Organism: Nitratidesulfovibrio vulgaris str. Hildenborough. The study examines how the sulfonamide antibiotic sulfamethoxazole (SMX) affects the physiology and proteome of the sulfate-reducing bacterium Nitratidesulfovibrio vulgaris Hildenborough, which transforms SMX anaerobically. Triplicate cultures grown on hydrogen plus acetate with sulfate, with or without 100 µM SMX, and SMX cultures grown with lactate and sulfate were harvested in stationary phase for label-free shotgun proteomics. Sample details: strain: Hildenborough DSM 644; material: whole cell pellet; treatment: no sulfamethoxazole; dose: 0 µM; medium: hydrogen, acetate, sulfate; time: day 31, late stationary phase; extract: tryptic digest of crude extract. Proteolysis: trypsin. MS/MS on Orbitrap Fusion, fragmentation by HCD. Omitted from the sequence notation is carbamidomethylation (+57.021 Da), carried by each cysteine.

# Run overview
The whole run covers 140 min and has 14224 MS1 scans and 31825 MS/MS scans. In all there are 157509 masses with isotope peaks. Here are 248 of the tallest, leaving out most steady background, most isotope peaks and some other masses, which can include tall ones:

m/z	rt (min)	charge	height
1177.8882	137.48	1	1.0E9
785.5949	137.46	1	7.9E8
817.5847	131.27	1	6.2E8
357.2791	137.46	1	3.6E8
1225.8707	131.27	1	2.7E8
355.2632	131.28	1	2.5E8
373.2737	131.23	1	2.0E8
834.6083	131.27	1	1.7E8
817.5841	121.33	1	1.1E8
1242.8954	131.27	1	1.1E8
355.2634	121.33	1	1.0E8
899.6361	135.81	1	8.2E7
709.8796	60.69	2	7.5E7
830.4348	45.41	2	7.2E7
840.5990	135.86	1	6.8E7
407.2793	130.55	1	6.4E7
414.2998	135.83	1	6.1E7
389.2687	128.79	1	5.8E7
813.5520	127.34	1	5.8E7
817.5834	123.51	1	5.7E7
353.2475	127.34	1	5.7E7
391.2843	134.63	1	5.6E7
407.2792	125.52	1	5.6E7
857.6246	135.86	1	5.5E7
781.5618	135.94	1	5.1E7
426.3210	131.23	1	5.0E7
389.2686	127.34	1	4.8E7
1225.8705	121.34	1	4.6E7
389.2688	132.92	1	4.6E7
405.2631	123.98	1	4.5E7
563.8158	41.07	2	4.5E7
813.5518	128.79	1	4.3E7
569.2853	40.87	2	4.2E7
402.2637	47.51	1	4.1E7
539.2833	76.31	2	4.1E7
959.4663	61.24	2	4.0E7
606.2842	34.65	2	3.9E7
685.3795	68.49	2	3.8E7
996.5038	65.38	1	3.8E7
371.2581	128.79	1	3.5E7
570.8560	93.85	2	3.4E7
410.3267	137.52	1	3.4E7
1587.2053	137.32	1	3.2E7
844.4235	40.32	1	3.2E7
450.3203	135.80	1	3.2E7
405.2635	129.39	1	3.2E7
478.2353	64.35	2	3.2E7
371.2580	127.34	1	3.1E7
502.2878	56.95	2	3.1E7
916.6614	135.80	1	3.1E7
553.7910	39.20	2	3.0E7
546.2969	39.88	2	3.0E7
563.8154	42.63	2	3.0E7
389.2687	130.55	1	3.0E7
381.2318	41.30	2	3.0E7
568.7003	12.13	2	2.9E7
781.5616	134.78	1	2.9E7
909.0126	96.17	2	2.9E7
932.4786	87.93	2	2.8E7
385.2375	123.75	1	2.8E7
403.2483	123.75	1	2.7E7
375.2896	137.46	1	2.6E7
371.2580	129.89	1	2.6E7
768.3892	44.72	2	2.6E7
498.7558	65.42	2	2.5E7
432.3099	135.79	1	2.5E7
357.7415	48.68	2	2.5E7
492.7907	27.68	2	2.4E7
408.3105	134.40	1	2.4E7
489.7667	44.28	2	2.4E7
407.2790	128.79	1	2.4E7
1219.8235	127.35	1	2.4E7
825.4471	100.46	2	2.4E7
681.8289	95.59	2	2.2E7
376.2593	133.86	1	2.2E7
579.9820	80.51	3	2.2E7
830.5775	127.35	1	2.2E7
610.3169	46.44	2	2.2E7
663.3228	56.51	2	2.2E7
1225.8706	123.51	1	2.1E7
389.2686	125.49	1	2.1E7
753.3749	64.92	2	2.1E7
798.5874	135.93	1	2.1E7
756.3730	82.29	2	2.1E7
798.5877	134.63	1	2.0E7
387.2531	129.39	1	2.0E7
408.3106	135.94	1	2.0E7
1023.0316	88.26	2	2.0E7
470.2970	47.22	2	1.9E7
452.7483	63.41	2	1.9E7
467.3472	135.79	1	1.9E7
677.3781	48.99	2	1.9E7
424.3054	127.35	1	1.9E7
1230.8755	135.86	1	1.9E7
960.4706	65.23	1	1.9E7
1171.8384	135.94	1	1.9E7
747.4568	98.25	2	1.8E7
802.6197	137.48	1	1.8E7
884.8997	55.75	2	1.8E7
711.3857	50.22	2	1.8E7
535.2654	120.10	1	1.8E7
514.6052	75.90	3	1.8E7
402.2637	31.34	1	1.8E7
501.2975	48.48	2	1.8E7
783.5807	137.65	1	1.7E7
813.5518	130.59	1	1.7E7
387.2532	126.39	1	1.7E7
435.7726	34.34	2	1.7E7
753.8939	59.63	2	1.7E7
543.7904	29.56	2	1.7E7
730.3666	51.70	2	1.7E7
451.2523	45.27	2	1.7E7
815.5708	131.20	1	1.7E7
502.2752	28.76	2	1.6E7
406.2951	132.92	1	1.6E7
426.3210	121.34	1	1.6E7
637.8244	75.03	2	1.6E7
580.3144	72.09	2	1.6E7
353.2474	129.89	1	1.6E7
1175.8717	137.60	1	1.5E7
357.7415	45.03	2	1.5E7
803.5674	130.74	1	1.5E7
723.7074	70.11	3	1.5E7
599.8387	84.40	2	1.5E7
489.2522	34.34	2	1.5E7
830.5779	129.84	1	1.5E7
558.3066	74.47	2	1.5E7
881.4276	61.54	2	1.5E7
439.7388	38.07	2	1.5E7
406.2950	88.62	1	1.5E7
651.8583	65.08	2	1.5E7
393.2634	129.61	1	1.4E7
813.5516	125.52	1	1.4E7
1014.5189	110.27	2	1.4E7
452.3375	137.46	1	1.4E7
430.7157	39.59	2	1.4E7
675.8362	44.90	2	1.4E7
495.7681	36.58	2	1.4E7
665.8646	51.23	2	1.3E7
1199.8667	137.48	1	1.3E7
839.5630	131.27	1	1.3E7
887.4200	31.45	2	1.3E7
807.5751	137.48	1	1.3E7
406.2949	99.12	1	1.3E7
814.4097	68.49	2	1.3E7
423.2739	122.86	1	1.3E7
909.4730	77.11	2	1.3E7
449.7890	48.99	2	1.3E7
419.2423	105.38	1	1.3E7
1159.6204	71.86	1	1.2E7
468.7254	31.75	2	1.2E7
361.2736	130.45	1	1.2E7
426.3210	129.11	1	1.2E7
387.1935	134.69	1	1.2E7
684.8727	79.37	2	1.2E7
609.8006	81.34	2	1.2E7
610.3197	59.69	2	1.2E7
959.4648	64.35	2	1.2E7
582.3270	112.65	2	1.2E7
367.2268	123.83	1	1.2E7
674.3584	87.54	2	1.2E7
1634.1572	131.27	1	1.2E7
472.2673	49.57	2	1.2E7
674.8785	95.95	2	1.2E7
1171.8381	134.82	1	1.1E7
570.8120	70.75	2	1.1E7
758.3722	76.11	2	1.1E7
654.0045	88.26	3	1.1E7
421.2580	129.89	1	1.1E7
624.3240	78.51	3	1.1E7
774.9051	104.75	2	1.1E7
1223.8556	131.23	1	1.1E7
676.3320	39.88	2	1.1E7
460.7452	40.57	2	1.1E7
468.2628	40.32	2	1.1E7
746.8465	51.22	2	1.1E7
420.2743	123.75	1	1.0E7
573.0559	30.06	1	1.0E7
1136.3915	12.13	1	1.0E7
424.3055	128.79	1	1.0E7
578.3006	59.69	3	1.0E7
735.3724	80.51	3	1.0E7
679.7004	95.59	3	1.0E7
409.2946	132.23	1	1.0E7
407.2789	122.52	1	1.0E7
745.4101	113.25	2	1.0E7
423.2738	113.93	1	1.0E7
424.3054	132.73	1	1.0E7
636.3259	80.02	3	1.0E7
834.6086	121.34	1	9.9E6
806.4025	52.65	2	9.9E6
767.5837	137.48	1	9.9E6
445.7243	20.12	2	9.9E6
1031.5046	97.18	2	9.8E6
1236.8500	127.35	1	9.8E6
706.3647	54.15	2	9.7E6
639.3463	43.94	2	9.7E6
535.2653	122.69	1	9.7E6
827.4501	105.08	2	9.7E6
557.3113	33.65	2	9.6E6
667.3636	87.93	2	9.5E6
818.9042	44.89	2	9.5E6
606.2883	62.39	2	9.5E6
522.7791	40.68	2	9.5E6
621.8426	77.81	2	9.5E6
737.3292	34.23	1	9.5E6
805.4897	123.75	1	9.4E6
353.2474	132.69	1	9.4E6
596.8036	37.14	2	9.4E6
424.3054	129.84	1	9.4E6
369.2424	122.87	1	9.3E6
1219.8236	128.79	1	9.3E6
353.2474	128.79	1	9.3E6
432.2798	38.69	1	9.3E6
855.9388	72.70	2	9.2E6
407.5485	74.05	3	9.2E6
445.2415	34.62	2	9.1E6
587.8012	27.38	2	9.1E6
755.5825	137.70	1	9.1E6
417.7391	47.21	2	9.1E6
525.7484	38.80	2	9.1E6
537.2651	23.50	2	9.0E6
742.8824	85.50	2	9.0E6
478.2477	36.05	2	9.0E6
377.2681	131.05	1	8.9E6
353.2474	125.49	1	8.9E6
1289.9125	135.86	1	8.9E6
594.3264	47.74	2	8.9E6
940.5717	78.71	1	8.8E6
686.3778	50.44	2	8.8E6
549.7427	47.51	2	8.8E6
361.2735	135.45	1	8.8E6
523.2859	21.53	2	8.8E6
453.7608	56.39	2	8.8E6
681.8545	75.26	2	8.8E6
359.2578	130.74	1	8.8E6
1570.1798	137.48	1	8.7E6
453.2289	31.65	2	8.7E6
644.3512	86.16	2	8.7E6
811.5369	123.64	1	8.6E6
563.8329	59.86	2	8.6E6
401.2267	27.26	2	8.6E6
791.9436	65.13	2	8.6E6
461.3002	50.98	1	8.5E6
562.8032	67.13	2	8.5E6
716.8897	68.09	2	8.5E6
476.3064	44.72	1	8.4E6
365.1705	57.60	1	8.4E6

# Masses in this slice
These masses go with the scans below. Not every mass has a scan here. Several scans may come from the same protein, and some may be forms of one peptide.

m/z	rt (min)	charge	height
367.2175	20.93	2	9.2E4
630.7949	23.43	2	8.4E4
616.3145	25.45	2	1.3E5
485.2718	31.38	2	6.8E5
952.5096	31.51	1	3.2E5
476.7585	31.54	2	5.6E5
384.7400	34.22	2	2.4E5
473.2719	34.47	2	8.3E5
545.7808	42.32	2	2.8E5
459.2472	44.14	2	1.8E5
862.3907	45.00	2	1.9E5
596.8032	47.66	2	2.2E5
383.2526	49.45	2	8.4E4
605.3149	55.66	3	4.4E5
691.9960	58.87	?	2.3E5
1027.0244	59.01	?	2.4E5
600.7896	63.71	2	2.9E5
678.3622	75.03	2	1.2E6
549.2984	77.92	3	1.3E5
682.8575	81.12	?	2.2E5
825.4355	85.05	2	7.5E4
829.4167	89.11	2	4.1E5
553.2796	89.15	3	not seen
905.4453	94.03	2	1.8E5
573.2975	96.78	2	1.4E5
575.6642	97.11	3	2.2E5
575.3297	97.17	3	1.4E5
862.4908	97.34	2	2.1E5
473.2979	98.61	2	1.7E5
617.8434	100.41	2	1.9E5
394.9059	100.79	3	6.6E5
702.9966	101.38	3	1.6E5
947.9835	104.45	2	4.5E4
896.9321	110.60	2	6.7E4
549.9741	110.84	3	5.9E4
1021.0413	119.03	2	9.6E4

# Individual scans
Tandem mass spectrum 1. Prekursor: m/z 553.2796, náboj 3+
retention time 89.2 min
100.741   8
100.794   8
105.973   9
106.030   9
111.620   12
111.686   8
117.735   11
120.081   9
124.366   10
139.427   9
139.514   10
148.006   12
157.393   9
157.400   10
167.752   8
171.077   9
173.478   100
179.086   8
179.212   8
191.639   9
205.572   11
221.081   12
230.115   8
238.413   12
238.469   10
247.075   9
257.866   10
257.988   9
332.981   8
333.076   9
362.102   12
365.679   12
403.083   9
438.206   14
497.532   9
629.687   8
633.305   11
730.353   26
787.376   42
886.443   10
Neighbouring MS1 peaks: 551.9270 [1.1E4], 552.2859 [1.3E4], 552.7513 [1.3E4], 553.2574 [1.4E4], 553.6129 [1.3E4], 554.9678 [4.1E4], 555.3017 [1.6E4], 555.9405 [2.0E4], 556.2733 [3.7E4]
Peak identities: 787.376 = y(8), 730.353 = y(7), 365.679 = y(7)++, 362.102 = b(3), 633.305 = y(6), 886.443 = y(9), 247.075 = b(2)
Top candidate: DMDLIALVGPNTGEGR
Estimated confidence: 90%
Source protein: Tryptophan synthase alpha chain (trpA, Q72EU7)

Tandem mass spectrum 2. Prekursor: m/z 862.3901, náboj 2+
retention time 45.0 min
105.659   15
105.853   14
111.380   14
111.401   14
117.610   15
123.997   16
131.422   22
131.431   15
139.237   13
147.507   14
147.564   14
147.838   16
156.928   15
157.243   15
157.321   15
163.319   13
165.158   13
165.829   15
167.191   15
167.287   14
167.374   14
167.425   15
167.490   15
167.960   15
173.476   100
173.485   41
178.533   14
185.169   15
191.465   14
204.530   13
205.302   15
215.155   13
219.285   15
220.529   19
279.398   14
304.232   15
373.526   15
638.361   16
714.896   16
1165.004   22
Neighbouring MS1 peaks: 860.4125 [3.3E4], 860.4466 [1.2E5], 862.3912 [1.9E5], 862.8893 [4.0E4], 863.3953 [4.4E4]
Peak identities: no ion series assigned
Top candidate: unidentified

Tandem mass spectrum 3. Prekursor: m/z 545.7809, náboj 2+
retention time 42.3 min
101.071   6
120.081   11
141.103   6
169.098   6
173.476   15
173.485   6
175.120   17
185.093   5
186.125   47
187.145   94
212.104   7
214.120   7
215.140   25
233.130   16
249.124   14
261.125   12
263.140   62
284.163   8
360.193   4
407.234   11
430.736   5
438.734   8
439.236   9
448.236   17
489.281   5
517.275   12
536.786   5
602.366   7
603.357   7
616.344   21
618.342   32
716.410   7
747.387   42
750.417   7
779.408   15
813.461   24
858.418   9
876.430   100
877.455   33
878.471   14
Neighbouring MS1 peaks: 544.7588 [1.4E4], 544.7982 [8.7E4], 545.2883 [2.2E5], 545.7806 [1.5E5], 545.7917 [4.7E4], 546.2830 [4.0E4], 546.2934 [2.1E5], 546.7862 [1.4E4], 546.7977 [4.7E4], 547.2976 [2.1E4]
Peak identities: 876.430 = y(7), 187.145 = a(2), 747.387 = y(6), 618.342 = y(5), 215.140 = b(2), 448.236 = y(3), 175.120 = y(1), 858.418 = y(7)-H2O
Top candidate: TLEEAVCLR
Estimated confidence: 99%
Source protein: NADH:ubiquinone reductase (non-electrogenic) (DVU_1165, Q72CW8)
Likely co-fragmented peptide: FEPNLQSVR/2 at m/z 545.29, with 489.281 = y(4), 602.366 = y(5), 716.410 = y(6), 813.461 = y(7)

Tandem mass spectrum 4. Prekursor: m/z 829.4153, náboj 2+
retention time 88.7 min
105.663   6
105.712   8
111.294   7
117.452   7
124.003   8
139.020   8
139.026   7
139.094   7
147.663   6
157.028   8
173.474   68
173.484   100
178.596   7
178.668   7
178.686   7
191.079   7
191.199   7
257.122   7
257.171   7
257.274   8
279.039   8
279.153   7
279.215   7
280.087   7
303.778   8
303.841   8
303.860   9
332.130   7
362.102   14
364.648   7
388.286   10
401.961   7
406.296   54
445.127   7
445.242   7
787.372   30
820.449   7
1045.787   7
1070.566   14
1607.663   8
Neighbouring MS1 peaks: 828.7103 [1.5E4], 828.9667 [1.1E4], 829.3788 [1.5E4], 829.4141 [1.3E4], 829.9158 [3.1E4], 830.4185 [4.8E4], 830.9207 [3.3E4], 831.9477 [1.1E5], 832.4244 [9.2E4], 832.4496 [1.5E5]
Peak identities: 787.372 = y(8), 362.102 = b(3), 1070.566 = y(11)
Top candidate: DMDLIALVGPNTGEGR
Estimated confidence: 60%
Not ruled out: something else, probability 40%
Source protein: Tryptophan synthase alpha chain (trpA, Q72EU7), if the peptide is right

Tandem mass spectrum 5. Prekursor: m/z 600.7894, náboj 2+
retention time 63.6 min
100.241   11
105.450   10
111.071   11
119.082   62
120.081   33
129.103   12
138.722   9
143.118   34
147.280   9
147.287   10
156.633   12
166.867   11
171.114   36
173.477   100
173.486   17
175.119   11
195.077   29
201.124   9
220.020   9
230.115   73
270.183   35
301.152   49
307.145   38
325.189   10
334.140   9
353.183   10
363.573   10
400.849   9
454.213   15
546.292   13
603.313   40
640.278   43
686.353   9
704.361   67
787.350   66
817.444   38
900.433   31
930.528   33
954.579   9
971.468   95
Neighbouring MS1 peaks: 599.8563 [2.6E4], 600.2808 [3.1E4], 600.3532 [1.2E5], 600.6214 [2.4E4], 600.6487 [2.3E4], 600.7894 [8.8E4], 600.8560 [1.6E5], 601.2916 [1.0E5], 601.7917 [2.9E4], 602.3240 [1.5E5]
Peak identities: 971.468 = y(8), 230.115 = b(2), 787.350 = y(6), 301.152 = b(3), 640.278 = y(5), 307.145 = y(2), 120.081 = immonium F, 900.433 = y(7), 454.213 = y(3), 129.103 = y(1)-H2O, 334.140 = FGE internal
Top candidate: TQALFGEFCK
Estimated confidence: 99%
Source protein: UDP-N-acetylmuramate--L-alanine ligase (murC, P61678)

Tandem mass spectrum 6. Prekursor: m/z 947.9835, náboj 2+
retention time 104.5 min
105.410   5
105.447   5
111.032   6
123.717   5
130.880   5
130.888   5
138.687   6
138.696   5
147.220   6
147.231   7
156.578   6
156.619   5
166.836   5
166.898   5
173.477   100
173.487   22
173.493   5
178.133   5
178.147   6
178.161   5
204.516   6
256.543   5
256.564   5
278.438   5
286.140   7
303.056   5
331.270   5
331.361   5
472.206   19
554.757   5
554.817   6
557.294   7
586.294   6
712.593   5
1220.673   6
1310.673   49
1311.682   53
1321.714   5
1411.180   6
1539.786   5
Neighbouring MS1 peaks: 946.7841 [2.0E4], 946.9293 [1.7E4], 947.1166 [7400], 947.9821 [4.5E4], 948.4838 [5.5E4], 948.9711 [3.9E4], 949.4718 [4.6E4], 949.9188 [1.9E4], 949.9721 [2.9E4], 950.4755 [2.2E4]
Peak identities: 1311.682 = y(12) 13C, 1310.673 = y(12), 472.206 = b(5)
Top candidate: ADGLDIPYDYLVVAAGSR
Estimated confidence: 60%
Not ruled out: something else, probability 40%
Source protein: NADH:ubiquinone reductase (non-electrogenic) (DVU_1165, Q72CW8), if the peptide is right

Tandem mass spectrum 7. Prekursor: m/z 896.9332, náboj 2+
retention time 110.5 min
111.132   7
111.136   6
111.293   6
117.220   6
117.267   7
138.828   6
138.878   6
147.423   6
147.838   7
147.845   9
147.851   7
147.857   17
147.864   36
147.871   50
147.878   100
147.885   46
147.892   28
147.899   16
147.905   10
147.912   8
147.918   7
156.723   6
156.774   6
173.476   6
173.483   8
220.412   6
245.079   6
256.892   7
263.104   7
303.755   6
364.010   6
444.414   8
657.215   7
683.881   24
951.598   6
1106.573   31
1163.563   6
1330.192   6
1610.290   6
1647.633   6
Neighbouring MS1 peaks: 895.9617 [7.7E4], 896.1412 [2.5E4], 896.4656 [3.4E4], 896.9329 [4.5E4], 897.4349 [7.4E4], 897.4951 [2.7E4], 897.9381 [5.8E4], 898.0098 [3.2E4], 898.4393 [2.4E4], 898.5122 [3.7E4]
Peak identities: 1106.573 = y(9)
Top candidate: [Gln->pyro-Glu]-QLFDEAPCYIAVIDR
Estimated confidence: 60%
Not ruled out: something else, probability 40%
Source protein: histidine kinase (DVU_0258, Q72FF6), if the peptide is right

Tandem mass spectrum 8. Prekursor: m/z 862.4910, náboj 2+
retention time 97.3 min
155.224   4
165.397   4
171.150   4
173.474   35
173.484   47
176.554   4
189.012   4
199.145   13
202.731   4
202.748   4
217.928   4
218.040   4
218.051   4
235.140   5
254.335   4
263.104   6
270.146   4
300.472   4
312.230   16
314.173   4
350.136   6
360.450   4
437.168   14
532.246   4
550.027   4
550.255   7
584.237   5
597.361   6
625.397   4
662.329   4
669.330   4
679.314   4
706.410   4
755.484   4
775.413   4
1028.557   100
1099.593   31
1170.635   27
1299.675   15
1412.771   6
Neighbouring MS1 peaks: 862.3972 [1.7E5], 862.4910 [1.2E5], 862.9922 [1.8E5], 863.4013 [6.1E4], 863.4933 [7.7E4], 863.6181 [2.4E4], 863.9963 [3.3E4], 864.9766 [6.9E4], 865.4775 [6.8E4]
Peak identities: 1028.557 = y(10), 1099.593 = y(11), 1170.635 = y(12), 312.230 = b(3), 1299.675 = y(13), 199.145 = b(2), 1412.771 = y(14), 662.329 = y(6), 314.173 = LEA internal, 171.150 = a(2), 625.397 = b(6), 775.413 = y(7)
Top candidate: VVLLEAAPGVLGGFPER
Estimated confidence: 99%
Source protein: NADH:ubiquinone reductase (non-electrogenic) (DVU_1165, Q72CW8)

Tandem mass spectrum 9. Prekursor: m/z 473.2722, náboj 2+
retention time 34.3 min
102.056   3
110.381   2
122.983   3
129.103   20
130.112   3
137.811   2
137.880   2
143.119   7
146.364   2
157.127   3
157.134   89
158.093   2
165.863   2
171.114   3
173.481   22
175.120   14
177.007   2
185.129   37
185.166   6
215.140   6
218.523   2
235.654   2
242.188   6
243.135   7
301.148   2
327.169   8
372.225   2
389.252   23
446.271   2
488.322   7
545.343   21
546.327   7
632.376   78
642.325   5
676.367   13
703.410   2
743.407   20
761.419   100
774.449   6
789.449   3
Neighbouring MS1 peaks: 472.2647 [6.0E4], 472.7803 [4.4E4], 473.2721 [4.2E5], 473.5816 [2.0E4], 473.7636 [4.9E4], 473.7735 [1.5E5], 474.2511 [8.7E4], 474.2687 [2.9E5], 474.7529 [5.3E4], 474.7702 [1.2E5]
Peak identities: 761.419 = y(7), 157.134 = a(2), 632.376 = y(6), 185.129 = b(2), 389.252 = y(3), 545.343 = y(5), 743.407 = y(7)-H2O, 175.120 = y(1), 243.135 = LE internal, 488.322 = y(4), 215.140 = TL internal, 102.056 = immonium E, 372.225 = y(3)-NH3, 158.093 = y(1)-NH3
Top candidate: ALESGVTLR
Estimated confidence: 99%
Source protein: Tryptophan synthase alpha chain (trpA, Q72EU7)

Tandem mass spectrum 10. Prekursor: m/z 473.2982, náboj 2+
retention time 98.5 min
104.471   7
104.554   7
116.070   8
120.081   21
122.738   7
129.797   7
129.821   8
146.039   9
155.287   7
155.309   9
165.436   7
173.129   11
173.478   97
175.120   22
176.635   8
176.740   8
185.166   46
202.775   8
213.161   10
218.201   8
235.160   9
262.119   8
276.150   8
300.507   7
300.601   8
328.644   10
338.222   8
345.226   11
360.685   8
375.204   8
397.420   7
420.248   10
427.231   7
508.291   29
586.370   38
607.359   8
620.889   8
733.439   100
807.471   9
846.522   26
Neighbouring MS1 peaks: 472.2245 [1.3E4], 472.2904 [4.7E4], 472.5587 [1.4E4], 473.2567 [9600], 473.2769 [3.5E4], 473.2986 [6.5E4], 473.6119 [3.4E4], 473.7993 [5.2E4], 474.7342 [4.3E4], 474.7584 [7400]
Peak identities: 733.439 = y(6), 185.166 = a(2), 586.370 = y(5), 846.522 = y(7), 175.120 = y(1), 120.081 = immonium F, 213.161 = b(2), 375.204 = LFN internal, 262.119 = FN internal
Top candidate: VLFNLLAR
Estimated confidence: 98%
Source protein: Glycosyltransferase 2-like domain-containing protein (DVU_0552, Q72EM5)

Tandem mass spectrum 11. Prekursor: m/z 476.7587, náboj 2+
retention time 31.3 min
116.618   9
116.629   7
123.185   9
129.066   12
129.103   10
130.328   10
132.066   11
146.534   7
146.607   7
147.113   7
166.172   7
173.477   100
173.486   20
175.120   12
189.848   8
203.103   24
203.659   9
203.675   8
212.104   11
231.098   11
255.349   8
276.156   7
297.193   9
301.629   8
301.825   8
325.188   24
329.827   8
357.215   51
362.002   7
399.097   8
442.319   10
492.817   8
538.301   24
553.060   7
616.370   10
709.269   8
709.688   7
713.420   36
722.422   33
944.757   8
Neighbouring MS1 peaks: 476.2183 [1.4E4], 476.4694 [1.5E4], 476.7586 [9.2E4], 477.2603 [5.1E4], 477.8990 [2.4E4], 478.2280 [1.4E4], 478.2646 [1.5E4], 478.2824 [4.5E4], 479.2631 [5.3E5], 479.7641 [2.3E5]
Peak identities: 357.215 = y(7)++, 713.420 = y(7), 325.188 = PGGI internal, 212.104 = a(2), 616.370 = y(6), 129.103 = y(1)-H2O, 147.113 = y(1), 276.156 = y(2)
Top candidate: [Gln->pyro-Glu]-QQPGGIIEK
Estimated confidence: 98%
Source protein: Large ribosomal subunit protein uL24 (rplX, Q72CG9)

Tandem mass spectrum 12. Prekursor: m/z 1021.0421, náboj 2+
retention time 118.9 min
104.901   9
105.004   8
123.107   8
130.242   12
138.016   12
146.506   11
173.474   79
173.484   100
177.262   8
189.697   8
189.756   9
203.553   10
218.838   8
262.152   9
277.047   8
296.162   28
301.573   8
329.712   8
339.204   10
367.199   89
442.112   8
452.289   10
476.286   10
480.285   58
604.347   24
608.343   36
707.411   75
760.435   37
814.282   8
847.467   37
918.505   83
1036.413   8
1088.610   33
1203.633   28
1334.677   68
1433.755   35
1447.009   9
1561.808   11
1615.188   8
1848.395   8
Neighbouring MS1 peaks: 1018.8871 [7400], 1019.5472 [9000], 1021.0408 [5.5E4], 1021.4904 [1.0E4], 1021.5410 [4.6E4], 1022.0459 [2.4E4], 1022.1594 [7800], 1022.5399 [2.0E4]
Peak identities: 367.199 = b(4), 918.505 = y(9), 707.411 = b(7), 1334.677 = y(13), 480.285 = b(5), 760.435 = y(7), 847.467 = y(8), 608.343 = b(6), 1433.755 = y(14), 1088.610 = y(11), 296.162 = b(3), 1203.633 = y(12), 604.347 = y(5), 1561.808 = y(15), 452.289 = a(5), 476.286 = y(4), 339.204 = a(4), 262.152 = y(2)
Top candidate: [Gln->pyro-Glu]-QLAALQVMDGIASGVQTLSR
Estimated confidence: 99%
Source protein: histidine kinase (DVU_0258, Q72FF6)

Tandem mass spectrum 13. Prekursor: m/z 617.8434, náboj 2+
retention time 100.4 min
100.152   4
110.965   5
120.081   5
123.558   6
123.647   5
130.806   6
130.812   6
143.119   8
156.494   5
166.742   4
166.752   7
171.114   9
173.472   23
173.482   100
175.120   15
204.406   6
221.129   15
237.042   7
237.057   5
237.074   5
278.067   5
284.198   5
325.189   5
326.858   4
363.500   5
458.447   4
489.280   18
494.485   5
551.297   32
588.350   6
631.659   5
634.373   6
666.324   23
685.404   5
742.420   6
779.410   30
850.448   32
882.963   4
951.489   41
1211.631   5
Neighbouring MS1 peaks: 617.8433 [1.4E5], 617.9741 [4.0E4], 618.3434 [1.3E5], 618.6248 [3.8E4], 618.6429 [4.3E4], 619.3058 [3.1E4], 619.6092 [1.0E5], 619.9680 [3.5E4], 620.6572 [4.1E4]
Peak identities: 951.489 = y(9), 551.297 = y(5), 850.448 = y(8), 779.410 = y(7), 666.324 = y(6), 175.120 = y(1), 171.114 = b(2), 143.119 = a(2), 284.198 = b(3)
Top candidate: GLLTALDGGVYR
Estimated confidence: 99%
Source protein: histidine kinase (DVU_0258, Q72FF6)
Likely co-fragmented peptide: TFGTPHGGGGPGSGPVGVSAR/3 at m/z 617.97, with 489.280 = y(5), 588.350 = y(6), 685.404 = y(7), 742.420 = y(8)

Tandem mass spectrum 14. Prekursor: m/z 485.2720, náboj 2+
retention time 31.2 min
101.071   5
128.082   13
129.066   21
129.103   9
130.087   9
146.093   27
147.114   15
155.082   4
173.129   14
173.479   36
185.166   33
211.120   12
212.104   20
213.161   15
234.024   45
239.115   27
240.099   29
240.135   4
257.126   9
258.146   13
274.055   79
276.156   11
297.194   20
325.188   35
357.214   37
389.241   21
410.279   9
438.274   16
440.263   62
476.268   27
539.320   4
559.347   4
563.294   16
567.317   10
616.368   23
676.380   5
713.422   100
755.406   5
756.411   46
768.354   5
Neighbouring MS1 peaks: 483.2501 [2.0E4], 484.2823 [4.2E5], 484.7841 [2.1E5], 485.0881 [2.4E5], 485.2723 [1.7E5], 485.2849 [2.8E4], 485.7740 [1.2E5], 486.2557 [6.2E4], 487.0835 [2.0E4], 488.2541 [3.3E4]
Against scan 11, this peptide measures about 17.03 Da heavier. The peaks in common include scan 11's y(1), y(2), y(6), y(7) and y(7)++.
Peak identities: 713.422 = y(7), 357.214 = y(7)++, 325.188 = PGGI internal, 240.099 = b(2)-NH3, 476.268 = parent-H2O++, 239.115 = b(2)-H2O, 616.368 = y(6), 389.241 = y(3), 212.104 = PGG internal, 563.294 = b(6)-H2O, 438.274 = PGGII internal, 147.114 = y(1), 258.146 = y(2)-H2O, 276.156 = y(2), 567.317 = PGGIIE internal, 257.126 = b(2), 129.103 = y(1)-H2O, 130.087 = y(1)-NH3, 676.380 = b(7)-H2O, 101.071 = a(1), 559.347 = y(5)
Top candidate: QQPGGIIEK
Estimated confidence: 99%
Source protein: Large ribosomal subunit protein uL24 (rplX, Q72CG9)

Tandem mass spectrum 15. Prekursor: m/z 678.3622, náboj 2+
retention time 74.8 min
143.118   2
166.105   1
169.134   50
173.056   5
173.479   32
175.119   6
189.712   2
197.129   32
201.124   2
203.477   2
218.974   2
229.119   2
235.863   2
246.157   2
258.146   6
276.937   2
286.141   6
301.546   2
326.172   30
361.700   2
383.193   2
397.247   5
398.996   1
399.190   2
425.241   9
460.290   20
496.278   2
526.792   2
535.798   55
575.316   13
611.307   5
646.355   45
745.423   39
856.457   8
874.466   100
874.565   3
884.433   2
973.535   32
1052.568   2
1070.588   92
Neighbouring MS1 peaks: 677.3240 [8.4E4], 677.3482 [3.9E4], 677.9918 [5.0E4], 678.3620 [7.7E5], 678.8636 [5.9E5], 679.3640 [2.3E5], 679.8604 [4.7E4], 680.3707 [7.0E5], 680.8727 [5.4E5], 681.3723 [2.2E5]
Peak identities: 874.466 = y(8), 1070.588 = y(10), 535.798 = y(10)++, 169.134 = PV-CO internal, 646.355 = y(6), 745.423 = y(7), 973.535 = y(9), 197.129 = PV internal, 326.172 = PVE internal, 460.290 = y(4), 575.316 = y(5), 425.241 = PVEV internal, 856.457 = y(8)-H2O, 286.141 = b(3), 175.119 = y(1), 258.146 = a(3), 173.056 = b(2), 611.307 = b(6), 229.119 = VE internal, 383.193 = b(4), 526.792 = y(10)-H2O++, 496.278 = PVEVA internal, 246.157 = y(2), 1052.568 = y(10)-H2O, 201.124 = VE-CO internal
Top candidate: DGLPVEVADTLAR
Estimated confidence: 99%
Source protein: Tryptophan synthase alpha chain (trpA, Q72EU7)

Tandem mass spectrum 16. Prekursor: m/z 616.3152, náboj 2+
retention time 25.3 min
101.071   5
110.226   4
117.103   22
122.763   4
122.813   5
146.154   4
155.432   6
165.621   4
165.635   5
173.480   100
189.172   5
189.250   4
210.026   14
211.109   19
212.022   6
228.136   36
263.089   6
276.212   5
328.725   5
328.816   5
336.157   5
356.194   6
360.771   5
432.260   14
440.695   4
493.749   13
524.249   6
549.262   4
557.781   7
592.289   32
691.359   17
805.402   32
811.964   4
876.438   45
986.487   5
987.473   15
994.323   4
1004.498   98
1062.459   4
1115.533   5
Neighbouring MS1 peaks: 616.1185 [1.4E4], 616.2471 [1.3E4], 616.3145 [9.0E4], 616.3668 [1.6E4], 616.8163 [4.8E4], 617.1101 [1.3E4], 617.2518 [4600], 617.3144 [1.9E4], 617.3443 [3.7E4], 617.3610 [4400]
Peak identities: 1004.498 = y(9), 876.438 = y(8), 228.136 = b(2), 805.402 = y(7), 592.289 = y(5), 211.109 = b(2)-NH3, 691.359 = y(6), 987.473 = y(9)-NH3, 432.260 = y(4), 493.749 = y(9)-H2O++, 557.781 = y(10)-H2O++, 356.194 = b(3), 524.249 = b(5)-NH3, 986.487 = y(9)-H2O, 101.071 = immonium Q, 1115.533 = y(10)-NH3
Top candidate: VQQANVCLSGR
Estimated confidence: 99%
Source protein: Glycosyltransferase 2-like domain-containing protein (DVU_0552, Q72EM5)

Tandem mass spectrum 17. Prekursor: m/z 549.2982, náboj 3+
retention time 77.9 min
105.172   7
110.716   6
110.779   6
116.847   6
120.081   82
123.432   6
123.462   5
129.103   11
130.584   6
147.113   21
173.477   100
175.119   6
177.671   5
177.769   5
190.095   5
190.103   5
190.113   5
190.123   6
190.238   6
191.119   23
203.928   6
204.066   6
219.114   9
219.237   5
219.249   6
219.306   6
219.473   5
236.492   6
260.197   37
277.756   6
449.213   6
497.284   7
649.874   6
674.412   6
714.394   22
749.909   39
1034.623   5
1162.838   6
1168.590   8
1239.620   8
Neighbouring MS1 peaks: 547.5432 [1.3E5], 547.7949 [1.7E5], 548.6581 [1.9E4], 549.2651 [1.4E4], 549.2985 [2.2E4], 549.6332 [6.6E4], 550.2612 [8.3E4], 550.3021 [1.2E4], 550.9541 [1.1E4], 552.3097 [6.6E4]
Peak identities: 120.081 = immonium F, 749.909 = y(13)++, 260.197 = y(2), 191.119 = a(2), 714.394 = y(12)++, 147.113 = y(1), 129.103 = y(1)-H2O, 219.114 = b(2), 649.874 = y(11)++
Top candidate: FAEERPDIVLTDIK
Estimated confidence: 90%
Source protein: histidine kinase (DVU_0258, Q72FF6)

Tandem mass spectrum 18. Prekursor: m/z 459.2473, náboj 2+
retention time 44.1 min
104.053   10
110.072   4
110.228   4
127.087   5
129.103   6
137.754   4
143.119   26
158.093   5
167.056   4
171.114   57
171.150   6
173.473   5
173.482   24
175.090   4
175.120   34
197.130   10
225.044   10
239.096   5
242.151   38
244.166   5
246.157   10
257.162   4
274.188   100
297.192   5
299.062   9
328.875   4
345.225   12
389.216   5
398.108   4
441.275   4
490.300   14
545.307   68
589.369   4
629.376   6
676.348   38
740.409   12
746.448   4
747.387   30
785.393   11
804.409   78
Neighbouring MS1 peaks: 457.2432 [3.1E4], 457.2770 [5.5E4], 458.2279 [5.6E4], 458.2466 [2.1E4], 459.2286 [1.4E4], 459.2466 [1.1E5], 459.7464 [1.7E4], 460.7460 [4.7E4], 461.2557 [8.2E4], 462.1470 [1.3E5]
Peak identities: 274.188 = y(2), 804.409 = y(8), 545.307 = y(5), 171.114 = b(2), 242.151 = b(3), 676.348 = y(6), 175.120 = y(1), 747.387 = y(7), 143.119 = a(2), 104.053 = immonium M, 389.216 = y(3), 158.093 = y(1)-NH3, 257.162 = y(2)-NH3
Top candidate: LGAMGVDVR
Estimated confidence: 99%
Source protein: NADH:ubiquinone reductase (non-electrogenic) (DVU_1165, Q72CW8)

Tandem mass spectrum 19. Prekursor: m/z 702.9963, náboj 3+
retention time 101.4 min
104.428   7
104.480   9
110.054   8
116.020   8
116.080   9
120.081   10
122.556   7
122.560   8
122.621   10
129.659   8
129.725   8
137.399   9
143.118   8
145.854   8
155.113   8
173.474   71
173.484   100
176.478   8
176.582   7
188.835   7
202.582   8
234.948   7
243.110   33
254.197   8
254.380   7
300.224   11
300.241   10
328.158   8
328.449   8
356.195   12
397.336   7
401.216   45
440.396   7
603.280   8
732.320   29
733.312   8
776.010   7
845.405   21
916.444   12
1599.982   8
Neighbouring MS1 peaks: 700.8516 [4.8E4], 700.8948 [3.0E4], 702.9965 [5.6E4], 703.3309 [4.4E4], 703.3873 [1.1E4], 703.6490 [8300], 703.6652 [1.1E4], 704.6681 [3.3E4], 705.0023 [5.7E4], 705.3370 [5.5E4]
Peak identities: 401.216 = y(3), 243.110 = b(2), 732.320 = y(6), 845.405 = y(7), 916.444 = y(8), 356.195 = b(3), 120.081 = immonium F, 603.280 = y(5)
Top candidate: NQIISCFEQAALESDPER
Estimated confidence: 90%
Source protein: NADH:ubiquinone reductase (non-electrogenic) (DVU_1165, Q72CW8)

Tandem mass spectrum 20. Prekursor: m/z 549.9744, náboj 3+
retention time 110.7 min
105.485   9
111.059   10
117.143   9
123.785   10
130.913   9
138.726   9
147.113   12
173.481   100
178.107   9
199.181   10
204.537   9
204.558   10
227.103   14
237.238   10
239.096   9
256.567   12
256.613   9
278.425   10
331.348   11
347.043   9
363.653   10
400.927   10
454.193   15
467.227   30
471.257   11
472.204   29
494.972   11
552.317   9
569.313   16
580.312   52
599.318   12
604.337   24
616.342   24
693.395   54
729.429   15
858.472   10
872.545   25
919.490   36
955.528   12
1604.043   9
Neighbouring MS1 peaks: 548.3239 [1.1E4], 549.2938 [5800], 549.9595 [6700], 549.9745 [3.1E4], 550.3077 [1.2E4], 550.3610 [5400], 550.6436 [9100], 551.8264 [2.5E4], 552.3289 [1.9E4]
Peak identities: 693.395 = b(6), 580.312 = b(5), 919.490 = b(8), 467.227 = b(4), 616.342 = y(6), 729.429 = y(7), 599.318 = y(6)-NH3, 147.113 = y(1), 955.528 = y(9), 471.257 = y(5)-NH3, 858.472 = y(8), 552.317 = a(5)
Top candidate: TLDHILPELQQGGVK
Estimated confidence: 99%
Source protein: Sirohydrochlorin cobaltochelatase CbiKC (cbiKc, Q72CB8)

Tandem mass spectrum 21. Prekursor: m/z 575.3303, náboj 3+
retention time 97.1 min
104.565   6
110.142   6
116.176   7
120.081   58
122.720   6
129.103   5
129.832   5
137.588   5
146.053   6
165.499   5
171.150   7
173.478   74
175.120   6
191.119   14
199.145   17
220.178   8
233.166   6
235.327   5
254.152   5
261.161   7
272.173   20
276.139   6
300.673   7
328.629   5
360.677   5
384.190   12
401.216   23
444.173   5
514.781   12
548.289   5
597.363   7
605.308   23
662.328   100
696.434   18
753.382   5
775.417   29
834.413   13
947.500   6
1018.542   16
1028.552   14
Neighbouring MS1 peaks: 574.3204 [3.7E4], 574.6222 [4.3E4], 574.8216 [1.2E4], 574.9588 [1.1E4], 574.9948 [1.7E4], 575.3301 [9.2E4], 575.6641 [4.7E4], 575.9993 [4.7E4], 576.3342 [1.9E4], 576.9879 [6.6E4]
The same neutral mass as scan 8, at another charge and at about the same time. The peaks in common include scan 8's b(2), y(6), y(7) and y(10).
Peak identities: 662.328 = y(6), 120.081 = immonium F, 775.417 = y(7), 401.216 = y(3), 605.308 = y(5), 696.434 = b(7), 199.145 = b(2), 1028.552 = y(10), 384.190 = y(3)-NH3, 514.781 = y(10)++, 171.150 = a(2), 175.120 = y(1), 254.152 = PGV internal, 548.289 = y(4)
Top candidate: VVLLEAAPGVLGGFPER
Estimated confidence: 99%
Source protein: NADH:ubiquinone reductase (non-electrogenic) (DVU_1165, Q72CW8)

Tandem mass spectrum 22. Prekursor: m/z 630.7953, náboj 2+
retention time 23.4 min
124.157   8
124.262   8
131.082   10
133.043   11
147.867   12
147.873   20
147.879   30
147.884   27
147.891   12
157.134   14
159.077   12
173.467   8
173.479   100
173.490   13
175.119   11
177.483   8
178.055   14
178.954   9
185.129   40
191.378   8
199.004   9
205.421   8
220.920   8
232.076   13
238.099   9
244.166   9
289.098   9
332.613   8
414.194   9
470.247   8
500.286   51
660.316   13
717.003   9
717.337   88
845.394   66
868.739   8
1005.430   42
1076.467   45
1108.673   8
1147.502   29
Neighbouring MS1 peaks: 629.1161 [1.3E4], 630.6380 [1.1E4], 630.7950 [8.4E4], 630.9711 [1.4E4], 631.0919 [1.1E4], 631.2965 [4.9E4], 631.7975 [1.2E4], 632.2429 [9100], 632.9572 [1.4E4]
Peak identities: 717.337 = y(6), 845.394 = y(7), 500.286 = y(4), 1076.467 = y(9), 1005.430 = y(8), 185.129 = b(2), 1147.502 = y(10), 157.134 = a(2), 660.316 = y(5), 232.076 = AC internal, 175.119 = y(1), 133.043 = immonium C(cam), 414.194 = y(7)-H2O++, 289.098 = CQ internal
Top candidate: LAACQGCPVER
Estimated confidence: 99%
Source protein: histidine kinase (DVU_0258, Q72FF6)

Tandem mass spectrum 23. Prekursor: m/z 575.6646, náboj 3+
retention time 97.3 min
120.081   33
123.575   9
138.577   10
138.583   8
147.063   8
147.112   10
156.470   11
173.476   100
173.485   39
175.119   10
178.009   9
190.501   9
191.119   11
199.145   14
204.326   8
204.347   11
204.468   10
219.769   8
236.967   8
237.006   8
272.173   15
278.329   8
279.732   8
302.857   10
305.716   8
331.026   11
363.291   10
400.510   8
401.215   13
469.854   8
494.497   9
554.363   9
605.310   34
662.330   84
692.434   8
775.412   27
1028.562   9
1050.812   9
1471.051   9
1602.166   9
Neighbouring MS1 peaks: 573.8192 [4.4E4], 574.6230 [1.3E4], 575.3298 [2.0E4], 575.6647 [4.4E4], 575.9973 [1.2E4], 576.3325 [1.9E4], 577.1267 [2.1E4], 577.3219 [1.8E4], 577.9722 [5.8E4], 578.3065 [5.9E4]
Peak identities: 662.330 = y(6), 605.310 = y(5), 120.081 = immonium F, 775.412 = y(7), 199.145 = b(2), 401.215 = y(3), 175.119 = y(1), 554.363 = b(5), 1028.562 = y(10)
Top candidate: VVLLEAAPGVLGGFPER as its M+1 isotope
Estimated confidence: 98%
Source protein: NADH:ubiquinone reductase (non-electrogenic) (DVU_1165, Q72CW8)

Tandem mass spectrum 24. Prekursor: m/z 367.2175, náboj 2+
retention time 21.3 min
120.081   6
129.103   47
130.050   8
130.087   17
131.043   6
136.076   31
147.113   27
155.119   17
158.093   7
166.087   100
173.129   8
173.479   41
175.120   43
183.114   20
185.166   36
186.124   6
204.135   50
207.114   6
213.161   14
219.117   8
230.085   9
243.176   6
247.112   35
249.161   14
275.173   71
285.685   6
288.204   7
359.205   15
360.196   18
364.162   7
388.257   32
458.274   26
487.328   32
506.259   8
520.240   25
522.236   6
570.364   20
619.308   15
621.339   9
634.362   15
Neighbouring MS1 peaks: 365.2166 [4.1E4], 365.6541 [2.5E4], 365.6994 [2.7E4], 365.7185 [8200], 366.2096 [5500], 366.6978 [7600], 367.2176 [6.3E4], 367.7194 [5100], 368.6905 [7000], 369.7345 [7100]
Peak identities: 275.173 = y(3), 204.135 = y(2), 129.103 = y(1)-H2O, 247.112 = b(2), 487.328 = y(5), 388.257 = y(4), 147.113 = y(1), 183.114 = b(2)-CH4SO, 570.364 = y(6)-CH4SO, 360.196 = M[Oxidation]VI internal, 130.087 = y(1)-NH3, 634.362 = y(6), 219.117 = a(2), 186.124 = y(2)-H2O
Top candidate: VM[Oxidation]VIAGK
Estimated confidence: 99%
Source protein: Large ribosomal subunit protein uL24 (rplX, Q72CG9)

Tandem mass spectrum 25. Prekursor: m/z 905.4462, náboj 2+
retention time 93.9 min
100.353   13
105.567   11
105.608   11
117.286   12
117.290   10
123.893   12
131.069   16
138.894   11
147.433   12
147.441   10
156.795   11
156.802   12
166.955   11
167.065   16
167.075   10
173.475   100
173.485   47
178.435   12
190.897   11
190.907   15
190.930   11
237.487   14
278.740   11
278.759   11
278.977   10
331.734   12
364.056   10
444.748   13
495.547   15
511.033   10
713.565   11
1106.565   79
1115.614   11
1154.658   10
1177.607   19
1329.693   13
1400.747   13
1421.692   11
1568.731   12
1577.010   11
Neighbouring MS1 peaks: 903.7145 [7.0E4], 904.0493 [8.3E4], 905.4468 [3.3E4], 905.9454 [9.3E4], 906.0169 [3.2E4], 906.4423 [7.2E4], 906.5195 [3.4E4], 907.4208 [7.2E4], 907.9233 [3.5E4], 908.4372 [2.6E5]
Peak identities: 1106.565 = y(9), 1177.607 = y(10), 1568.731 = y(13), 1421.692 = y(12)
Top candidate: QLFDEAPCYIAVIDR
Estimated confidence: 90%
Source protein: histidine kinase (DVU_0258, Q72FF6)

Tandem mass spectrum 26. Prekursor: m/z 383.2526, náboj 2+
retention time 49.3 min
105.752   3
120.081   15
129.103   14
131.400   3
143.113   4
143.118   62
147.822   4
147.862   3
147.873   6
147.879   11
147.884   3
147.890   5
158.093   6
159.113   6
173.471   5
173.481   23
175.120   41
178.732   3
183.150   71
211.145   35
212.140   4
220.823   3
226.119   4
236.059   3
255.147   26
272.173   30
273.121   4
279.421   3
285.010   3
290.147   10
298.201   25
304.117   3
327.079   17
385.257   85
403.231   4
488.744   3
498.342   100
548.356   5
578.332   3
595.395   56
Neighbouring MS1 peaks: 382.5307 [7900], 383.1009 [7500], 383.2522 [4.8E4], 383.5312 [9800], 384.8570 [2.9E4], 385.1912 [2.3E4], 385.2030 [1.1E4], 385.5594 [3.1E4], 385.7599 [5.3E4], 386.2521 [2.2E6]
Peak identities: 498.342 = y(4), 385.257 = y(3), 183.150 = IP-CO internal, 143.118 = a(2), 595.395 = y(5), 175.120 = y(1), 211.145 = IP internal, 272.173 = y(2), 255.147 = y(2)-NH3, 298.201 = y(5)++, 158.093 = y(1)-NH3
Top candidate: GIPIIPR
Estimated confidence: 90%
Source protein: UDP-N-acetylmuramate--L-alanine ligase (murC, P61678)

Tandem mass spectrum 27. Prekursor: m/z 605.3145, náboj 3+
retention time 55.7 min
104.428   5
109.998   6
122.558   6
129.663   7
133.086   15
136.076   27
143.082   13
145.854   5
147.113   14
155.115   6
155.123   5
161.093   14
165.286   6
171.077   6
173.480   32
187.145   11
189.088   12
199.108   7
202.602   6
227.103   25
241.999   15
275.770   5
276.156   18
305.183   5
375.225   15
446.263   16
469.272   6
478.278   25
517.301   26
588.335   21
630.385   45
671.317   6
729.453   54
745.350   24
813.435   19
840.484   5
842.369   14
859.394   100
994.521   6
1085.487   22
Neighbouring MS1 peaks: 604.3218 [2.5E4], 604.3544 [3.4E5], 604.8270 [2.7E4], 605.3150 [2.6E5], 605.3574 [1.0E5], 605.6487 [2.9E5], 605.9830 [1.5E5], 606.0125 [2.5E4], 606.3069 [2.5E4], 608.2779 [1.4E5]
Peak identities: 859.394 = b(8), 729.453 = y(7), 630.385 = y(6), 517.301 = y(5), 478.278 = y(9)++, 227.103 = PE internal, 745.350 = b(7), 1085.487 = b(10), 813.435 = y(15)++, 276.156 = y(2), 446.263 = y(4), 375.225 = y(3), 161.093 = a(2), 842.369 = b(8)-NH3, 147.113 = y(1), 143.082 = AA internal, 189.088 = b(2), 199.108 = PE-CO internal, 469.272 = y(9)-H2O++, 171.077 = b(2)-H2O, 840.484 = y(8)-H2O
Top candidate: STAVRDDNPEVLAAVEK
Estimated confidence: 99%
Source protein: UDP-N-acetylmuramate--L-alanine ligase (murC, P61678)

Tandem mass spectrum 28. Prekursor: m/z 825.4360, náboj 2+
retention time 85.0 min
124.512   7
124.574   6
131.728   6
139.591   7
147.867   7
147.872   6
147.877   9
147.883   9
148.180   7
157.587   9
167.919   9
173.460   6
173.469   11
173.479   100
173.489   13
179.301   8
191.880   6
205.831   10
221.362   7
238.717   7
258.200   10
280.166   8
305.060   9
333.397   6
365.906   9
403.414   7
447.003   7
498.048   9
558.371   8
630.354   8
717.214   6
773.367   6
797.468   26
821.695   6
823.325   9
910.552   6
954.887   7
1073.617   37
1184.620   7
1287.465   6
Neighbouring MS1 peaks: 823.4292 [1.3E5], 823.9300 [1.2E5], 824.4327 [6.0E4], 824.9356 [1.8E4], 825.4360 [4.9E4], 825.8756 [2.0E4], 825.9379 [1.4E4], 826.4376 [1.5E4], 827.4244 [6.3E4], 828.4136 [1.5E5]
Peak identities: 1073.617 = y(10), 797.468 = y(8), 910.552 = y(9)
Top candidate: YGADAVYLGGPALNLR
Estimated confidence: 60%
Not ruled out: something else, probability 40%
Source protein: Peptidase, U32 family (DVU_0654, Q72EC4), if the peptide is right

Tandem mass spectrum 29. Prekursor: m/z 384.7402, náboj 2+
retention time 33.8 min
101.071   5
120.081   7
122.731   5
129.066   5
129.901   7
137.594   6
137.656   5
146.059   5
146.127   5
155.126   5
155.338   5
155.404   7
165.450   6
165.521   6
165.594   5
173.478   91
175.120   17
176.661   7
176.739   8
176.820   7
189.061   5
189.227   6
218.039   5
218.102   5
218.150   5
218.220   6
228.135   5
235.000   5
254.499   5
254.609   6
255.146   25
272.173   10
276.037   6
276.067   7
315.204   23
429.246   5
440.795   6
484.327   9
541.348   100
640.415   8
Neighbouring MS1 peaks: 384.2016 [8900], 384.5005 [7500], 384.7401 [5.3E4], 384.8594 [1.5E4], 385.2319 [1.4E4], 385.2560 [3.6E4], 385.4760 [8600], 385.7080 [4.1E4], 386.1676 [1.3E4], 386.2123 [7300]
Peak identities: 541.348 = y(5), 255.146 = y(2)-NH3, 175.120 = y(1), 272.173 = y(2), 484.327 = y(4), 640.415 = y(6), 228.135 = b(3), 129.066 = b(2), 101.071 = a(2)
Top candidate: GAVGVLPR
Estimated confidence: 99%
Source protein: Glycosyltransferase 2-like domain-containing protein (DVU_0552, Q72EM5)

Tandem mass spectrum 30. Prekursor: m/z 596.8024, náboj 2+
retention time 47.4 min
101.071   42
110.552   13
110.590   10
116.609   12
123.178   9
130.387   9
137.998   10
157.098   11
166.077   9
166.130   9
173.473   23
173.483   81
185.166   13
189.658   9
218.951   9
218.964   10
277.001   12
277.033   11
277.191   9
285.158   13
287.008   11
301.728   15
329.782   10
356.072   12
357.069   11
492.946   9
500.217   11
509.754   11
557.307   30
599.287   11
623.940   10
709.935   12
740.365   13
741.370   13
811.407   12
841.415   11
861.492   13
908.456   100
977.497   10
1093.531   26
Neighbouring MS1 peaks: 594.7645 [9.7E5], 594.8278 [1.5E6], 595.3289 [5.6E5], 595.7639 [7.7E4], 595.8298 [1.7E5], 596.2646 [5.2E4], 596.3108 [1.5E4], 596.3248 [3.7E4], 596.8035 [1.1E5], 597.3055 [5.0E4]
Peak identities: 908.456 = y(7), 101.071 = immonium Q, 1093.531 = y(9), 285.158 = b(3), 811.407 = y(6), 509.754 = y(8)-H2O++, 500.217 = PSWE internal, 157.098 = b(2), 599.287 = PSWEV internal
Top candidate: VGQPSWEVYK
Estimated confidence: 90%
Source protein: histidine kinase (DVU_0258, Q72FF6)

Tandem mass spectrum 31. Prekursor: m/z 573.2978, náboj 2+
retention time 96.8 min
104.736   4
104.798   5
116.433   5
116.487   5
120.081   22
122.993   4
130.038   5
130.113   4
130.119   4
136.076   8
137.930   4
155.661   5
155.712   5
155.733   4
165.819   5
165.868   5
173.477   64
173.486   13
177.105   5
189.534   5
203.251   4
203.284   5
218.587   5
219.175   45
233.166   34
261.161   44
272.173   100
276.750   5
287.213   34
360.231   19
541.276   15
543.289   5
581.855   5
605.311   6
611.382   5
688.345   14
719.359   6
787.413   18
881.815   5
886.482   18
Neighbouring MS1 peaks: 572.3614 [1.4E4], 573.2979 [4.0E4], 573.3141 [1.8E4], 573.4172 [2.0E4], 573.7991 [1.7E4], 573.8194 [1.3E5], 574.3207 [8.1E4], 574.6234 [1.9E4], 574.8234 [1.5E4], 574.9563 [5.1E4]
Peak identities: no ion series assigned
Top candidate: none found
Part of the spectrum fits: FLVVFPGDPR/2 at m/z 573.82, with 261.161 = b(2), 272.173 = y(2), 360.231 = b(3), 541.276 = y(5), 688.345 = y(6), 787.413 = y(7), 886.482 = y(8)

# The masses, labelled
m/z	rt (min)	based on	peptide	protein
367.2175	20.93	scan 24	VM[Oxidation]VIAGK	rplX
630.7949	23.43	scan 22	LAACQGCPVER	histidine kinase (Q72FF6)
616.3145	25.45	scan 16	VQQANVCLSGR	Glycosyltransferase 2-like domain-containing protein (Q72EM5)
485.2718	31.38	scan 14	QQPGGIIEK	rplX
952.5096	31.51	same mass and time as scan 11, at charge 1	[Gln->pyro-Glu]-QQPGGIIEK	rplX
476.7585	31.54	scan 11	[Gln->pyro-Glu]-QQPGGIIEK	rplX
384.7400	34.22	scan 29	GAVGVLPR	Glycosyltransferase 2-like domain-containing protein (Q72EM5)
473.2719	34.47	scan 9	ALESGVTLR	trpA
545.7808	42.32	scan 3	TLEEAVCLR	NADH:ubiquinone reductase (non-electrogenic) (Q72CW8)
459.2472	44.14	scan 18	LGAMGVDVR	NADH:ubiquinone reductase (non-electrogenic) (Q72CW8)
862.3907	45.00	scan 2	unknown	-
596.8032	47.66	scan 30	VGQPSWEVYK	histidine kinase (Q72FF6)
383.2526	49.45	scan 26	GIPIIPR	murC
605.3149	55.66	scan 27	STAVRDDNPEVLAAVEK	murC
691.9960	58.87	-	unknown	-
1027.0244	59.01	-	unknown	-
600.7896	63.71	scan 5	TQALFGEFCK	murC
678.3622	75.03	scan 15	DGLPVEVADTLAR	trpA
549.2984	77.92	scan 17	FAEERPDIVLTDIK	histidine kinase (Q72FF6)
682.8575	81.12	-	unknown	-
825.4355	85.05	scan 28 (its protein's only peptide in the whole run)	YGADAVYLGGPALNLR (uncertain)	Peptidase, U32 family (Q72EC4), if the peptide is right (rests on one peptide)
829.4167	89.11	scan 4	DMDLIALVGPNTGEGR (uncertain)	trpA, if the peptide is right
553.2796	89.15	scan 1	DMDLIALVGPNTGEGR	trpA
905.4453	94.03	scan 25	QLFDEAPCYIAVIDR	histidine kinase (Q72FF6)
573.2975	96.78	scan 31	unknown	-
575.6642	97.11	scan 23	VVLLEAAPGVLGGFPER as its M+1 isotope	NADH:ubiquinone reductase (non-electrogenic) (Q72CW8)
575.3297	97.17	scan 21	VVLLEAAPGVLGGFPER	NADH:ubiquinone reductase (non-electrogenic) (Q72CW8)
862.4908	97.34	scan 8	VVLLEAAPGVLGGFPER	NADH:ubiquinone reductase (non-electrogenic) (Q72CW8)
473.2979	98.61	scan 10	VLFNLLAR	Glycosyltransferase 2-like domain-containing protein (Q72EM5)
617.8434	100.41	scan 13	GLLTALDGGVYR	histidine kinase (Q72FF6)
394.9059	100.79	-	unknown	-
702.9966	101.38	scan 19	NQIISCFEQAALESDPER	NADH:ubiquinone reductase (non-electrogenic) (Q72CW8)
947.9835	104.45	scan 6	ADGLDIPYDYLVVAAGSR (uncertain)	NADH:ubiquinone reductase (non-electrogenic) (Q72CW8), if the peptide is right
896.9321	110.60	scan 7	[Gln->pyro-Glu]-QLFDEAPCYIAVIDR (uncertain)	histidine kinase (Q72FF6), if the peptide is right
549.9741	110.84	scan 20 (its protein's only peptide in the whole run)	TLDHILPELQQGGVK	cbiKc (rests on one peptide)
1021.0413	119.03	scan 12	[Gln->pyro-Glu]-QLAALQVMDGIASGVQTLSR	histidine kinase (Q72FF6)

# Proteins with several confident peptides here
- Scans 1, 9 and 15: 3 peptides of Tryptophan synthase alpha chain (trpA, Q72EU7). These scans cover residues 73-81, 148-163 and 188-200 of its 257 residues. Scan 4 may belong here too.
- Scans 3, 8, 18, 19, 21 and 23: 4 peptides of NADH:ubiquinone reductase (non-electrogenic) (DVU_1165, Q72CW8). These scans cover residues 126-152, 197-213 and 222-230 of its 439 residues. Scan 6 may belong here too.
- Scans 5, 26 and 27: 3 peptides of UDP-N-acetylmuramate--L-alanine ligase (murC, P61678). These scans cover residues 71-94 and 362-371 of its 454 residues.
- Scans 10, 16 and 29: 3 peptides of Glycosyltransferase 2-like domain-containing protein (DVU_0552, Q72EM5). These scans cover residues 132-142, 196-203 and 303-310 of its 321 residues.
- Scans 11, 14 and 24: 2 peptides of Large ribosomal subunit protein uL24 (rplX, Q72CG9). These scans cover residues 12-18 and 55-63 of its 107 residues.
- Scans 12, 13, 17, 22, 25 and 30: 6 peptides of histidine kinase (DVU_0258, Q72FF6). These scans cover residues 42-55, 151-170, 209-218, 298-312, 343-353 and 427-438 of its 657 residues. Scan 7 may belong here too.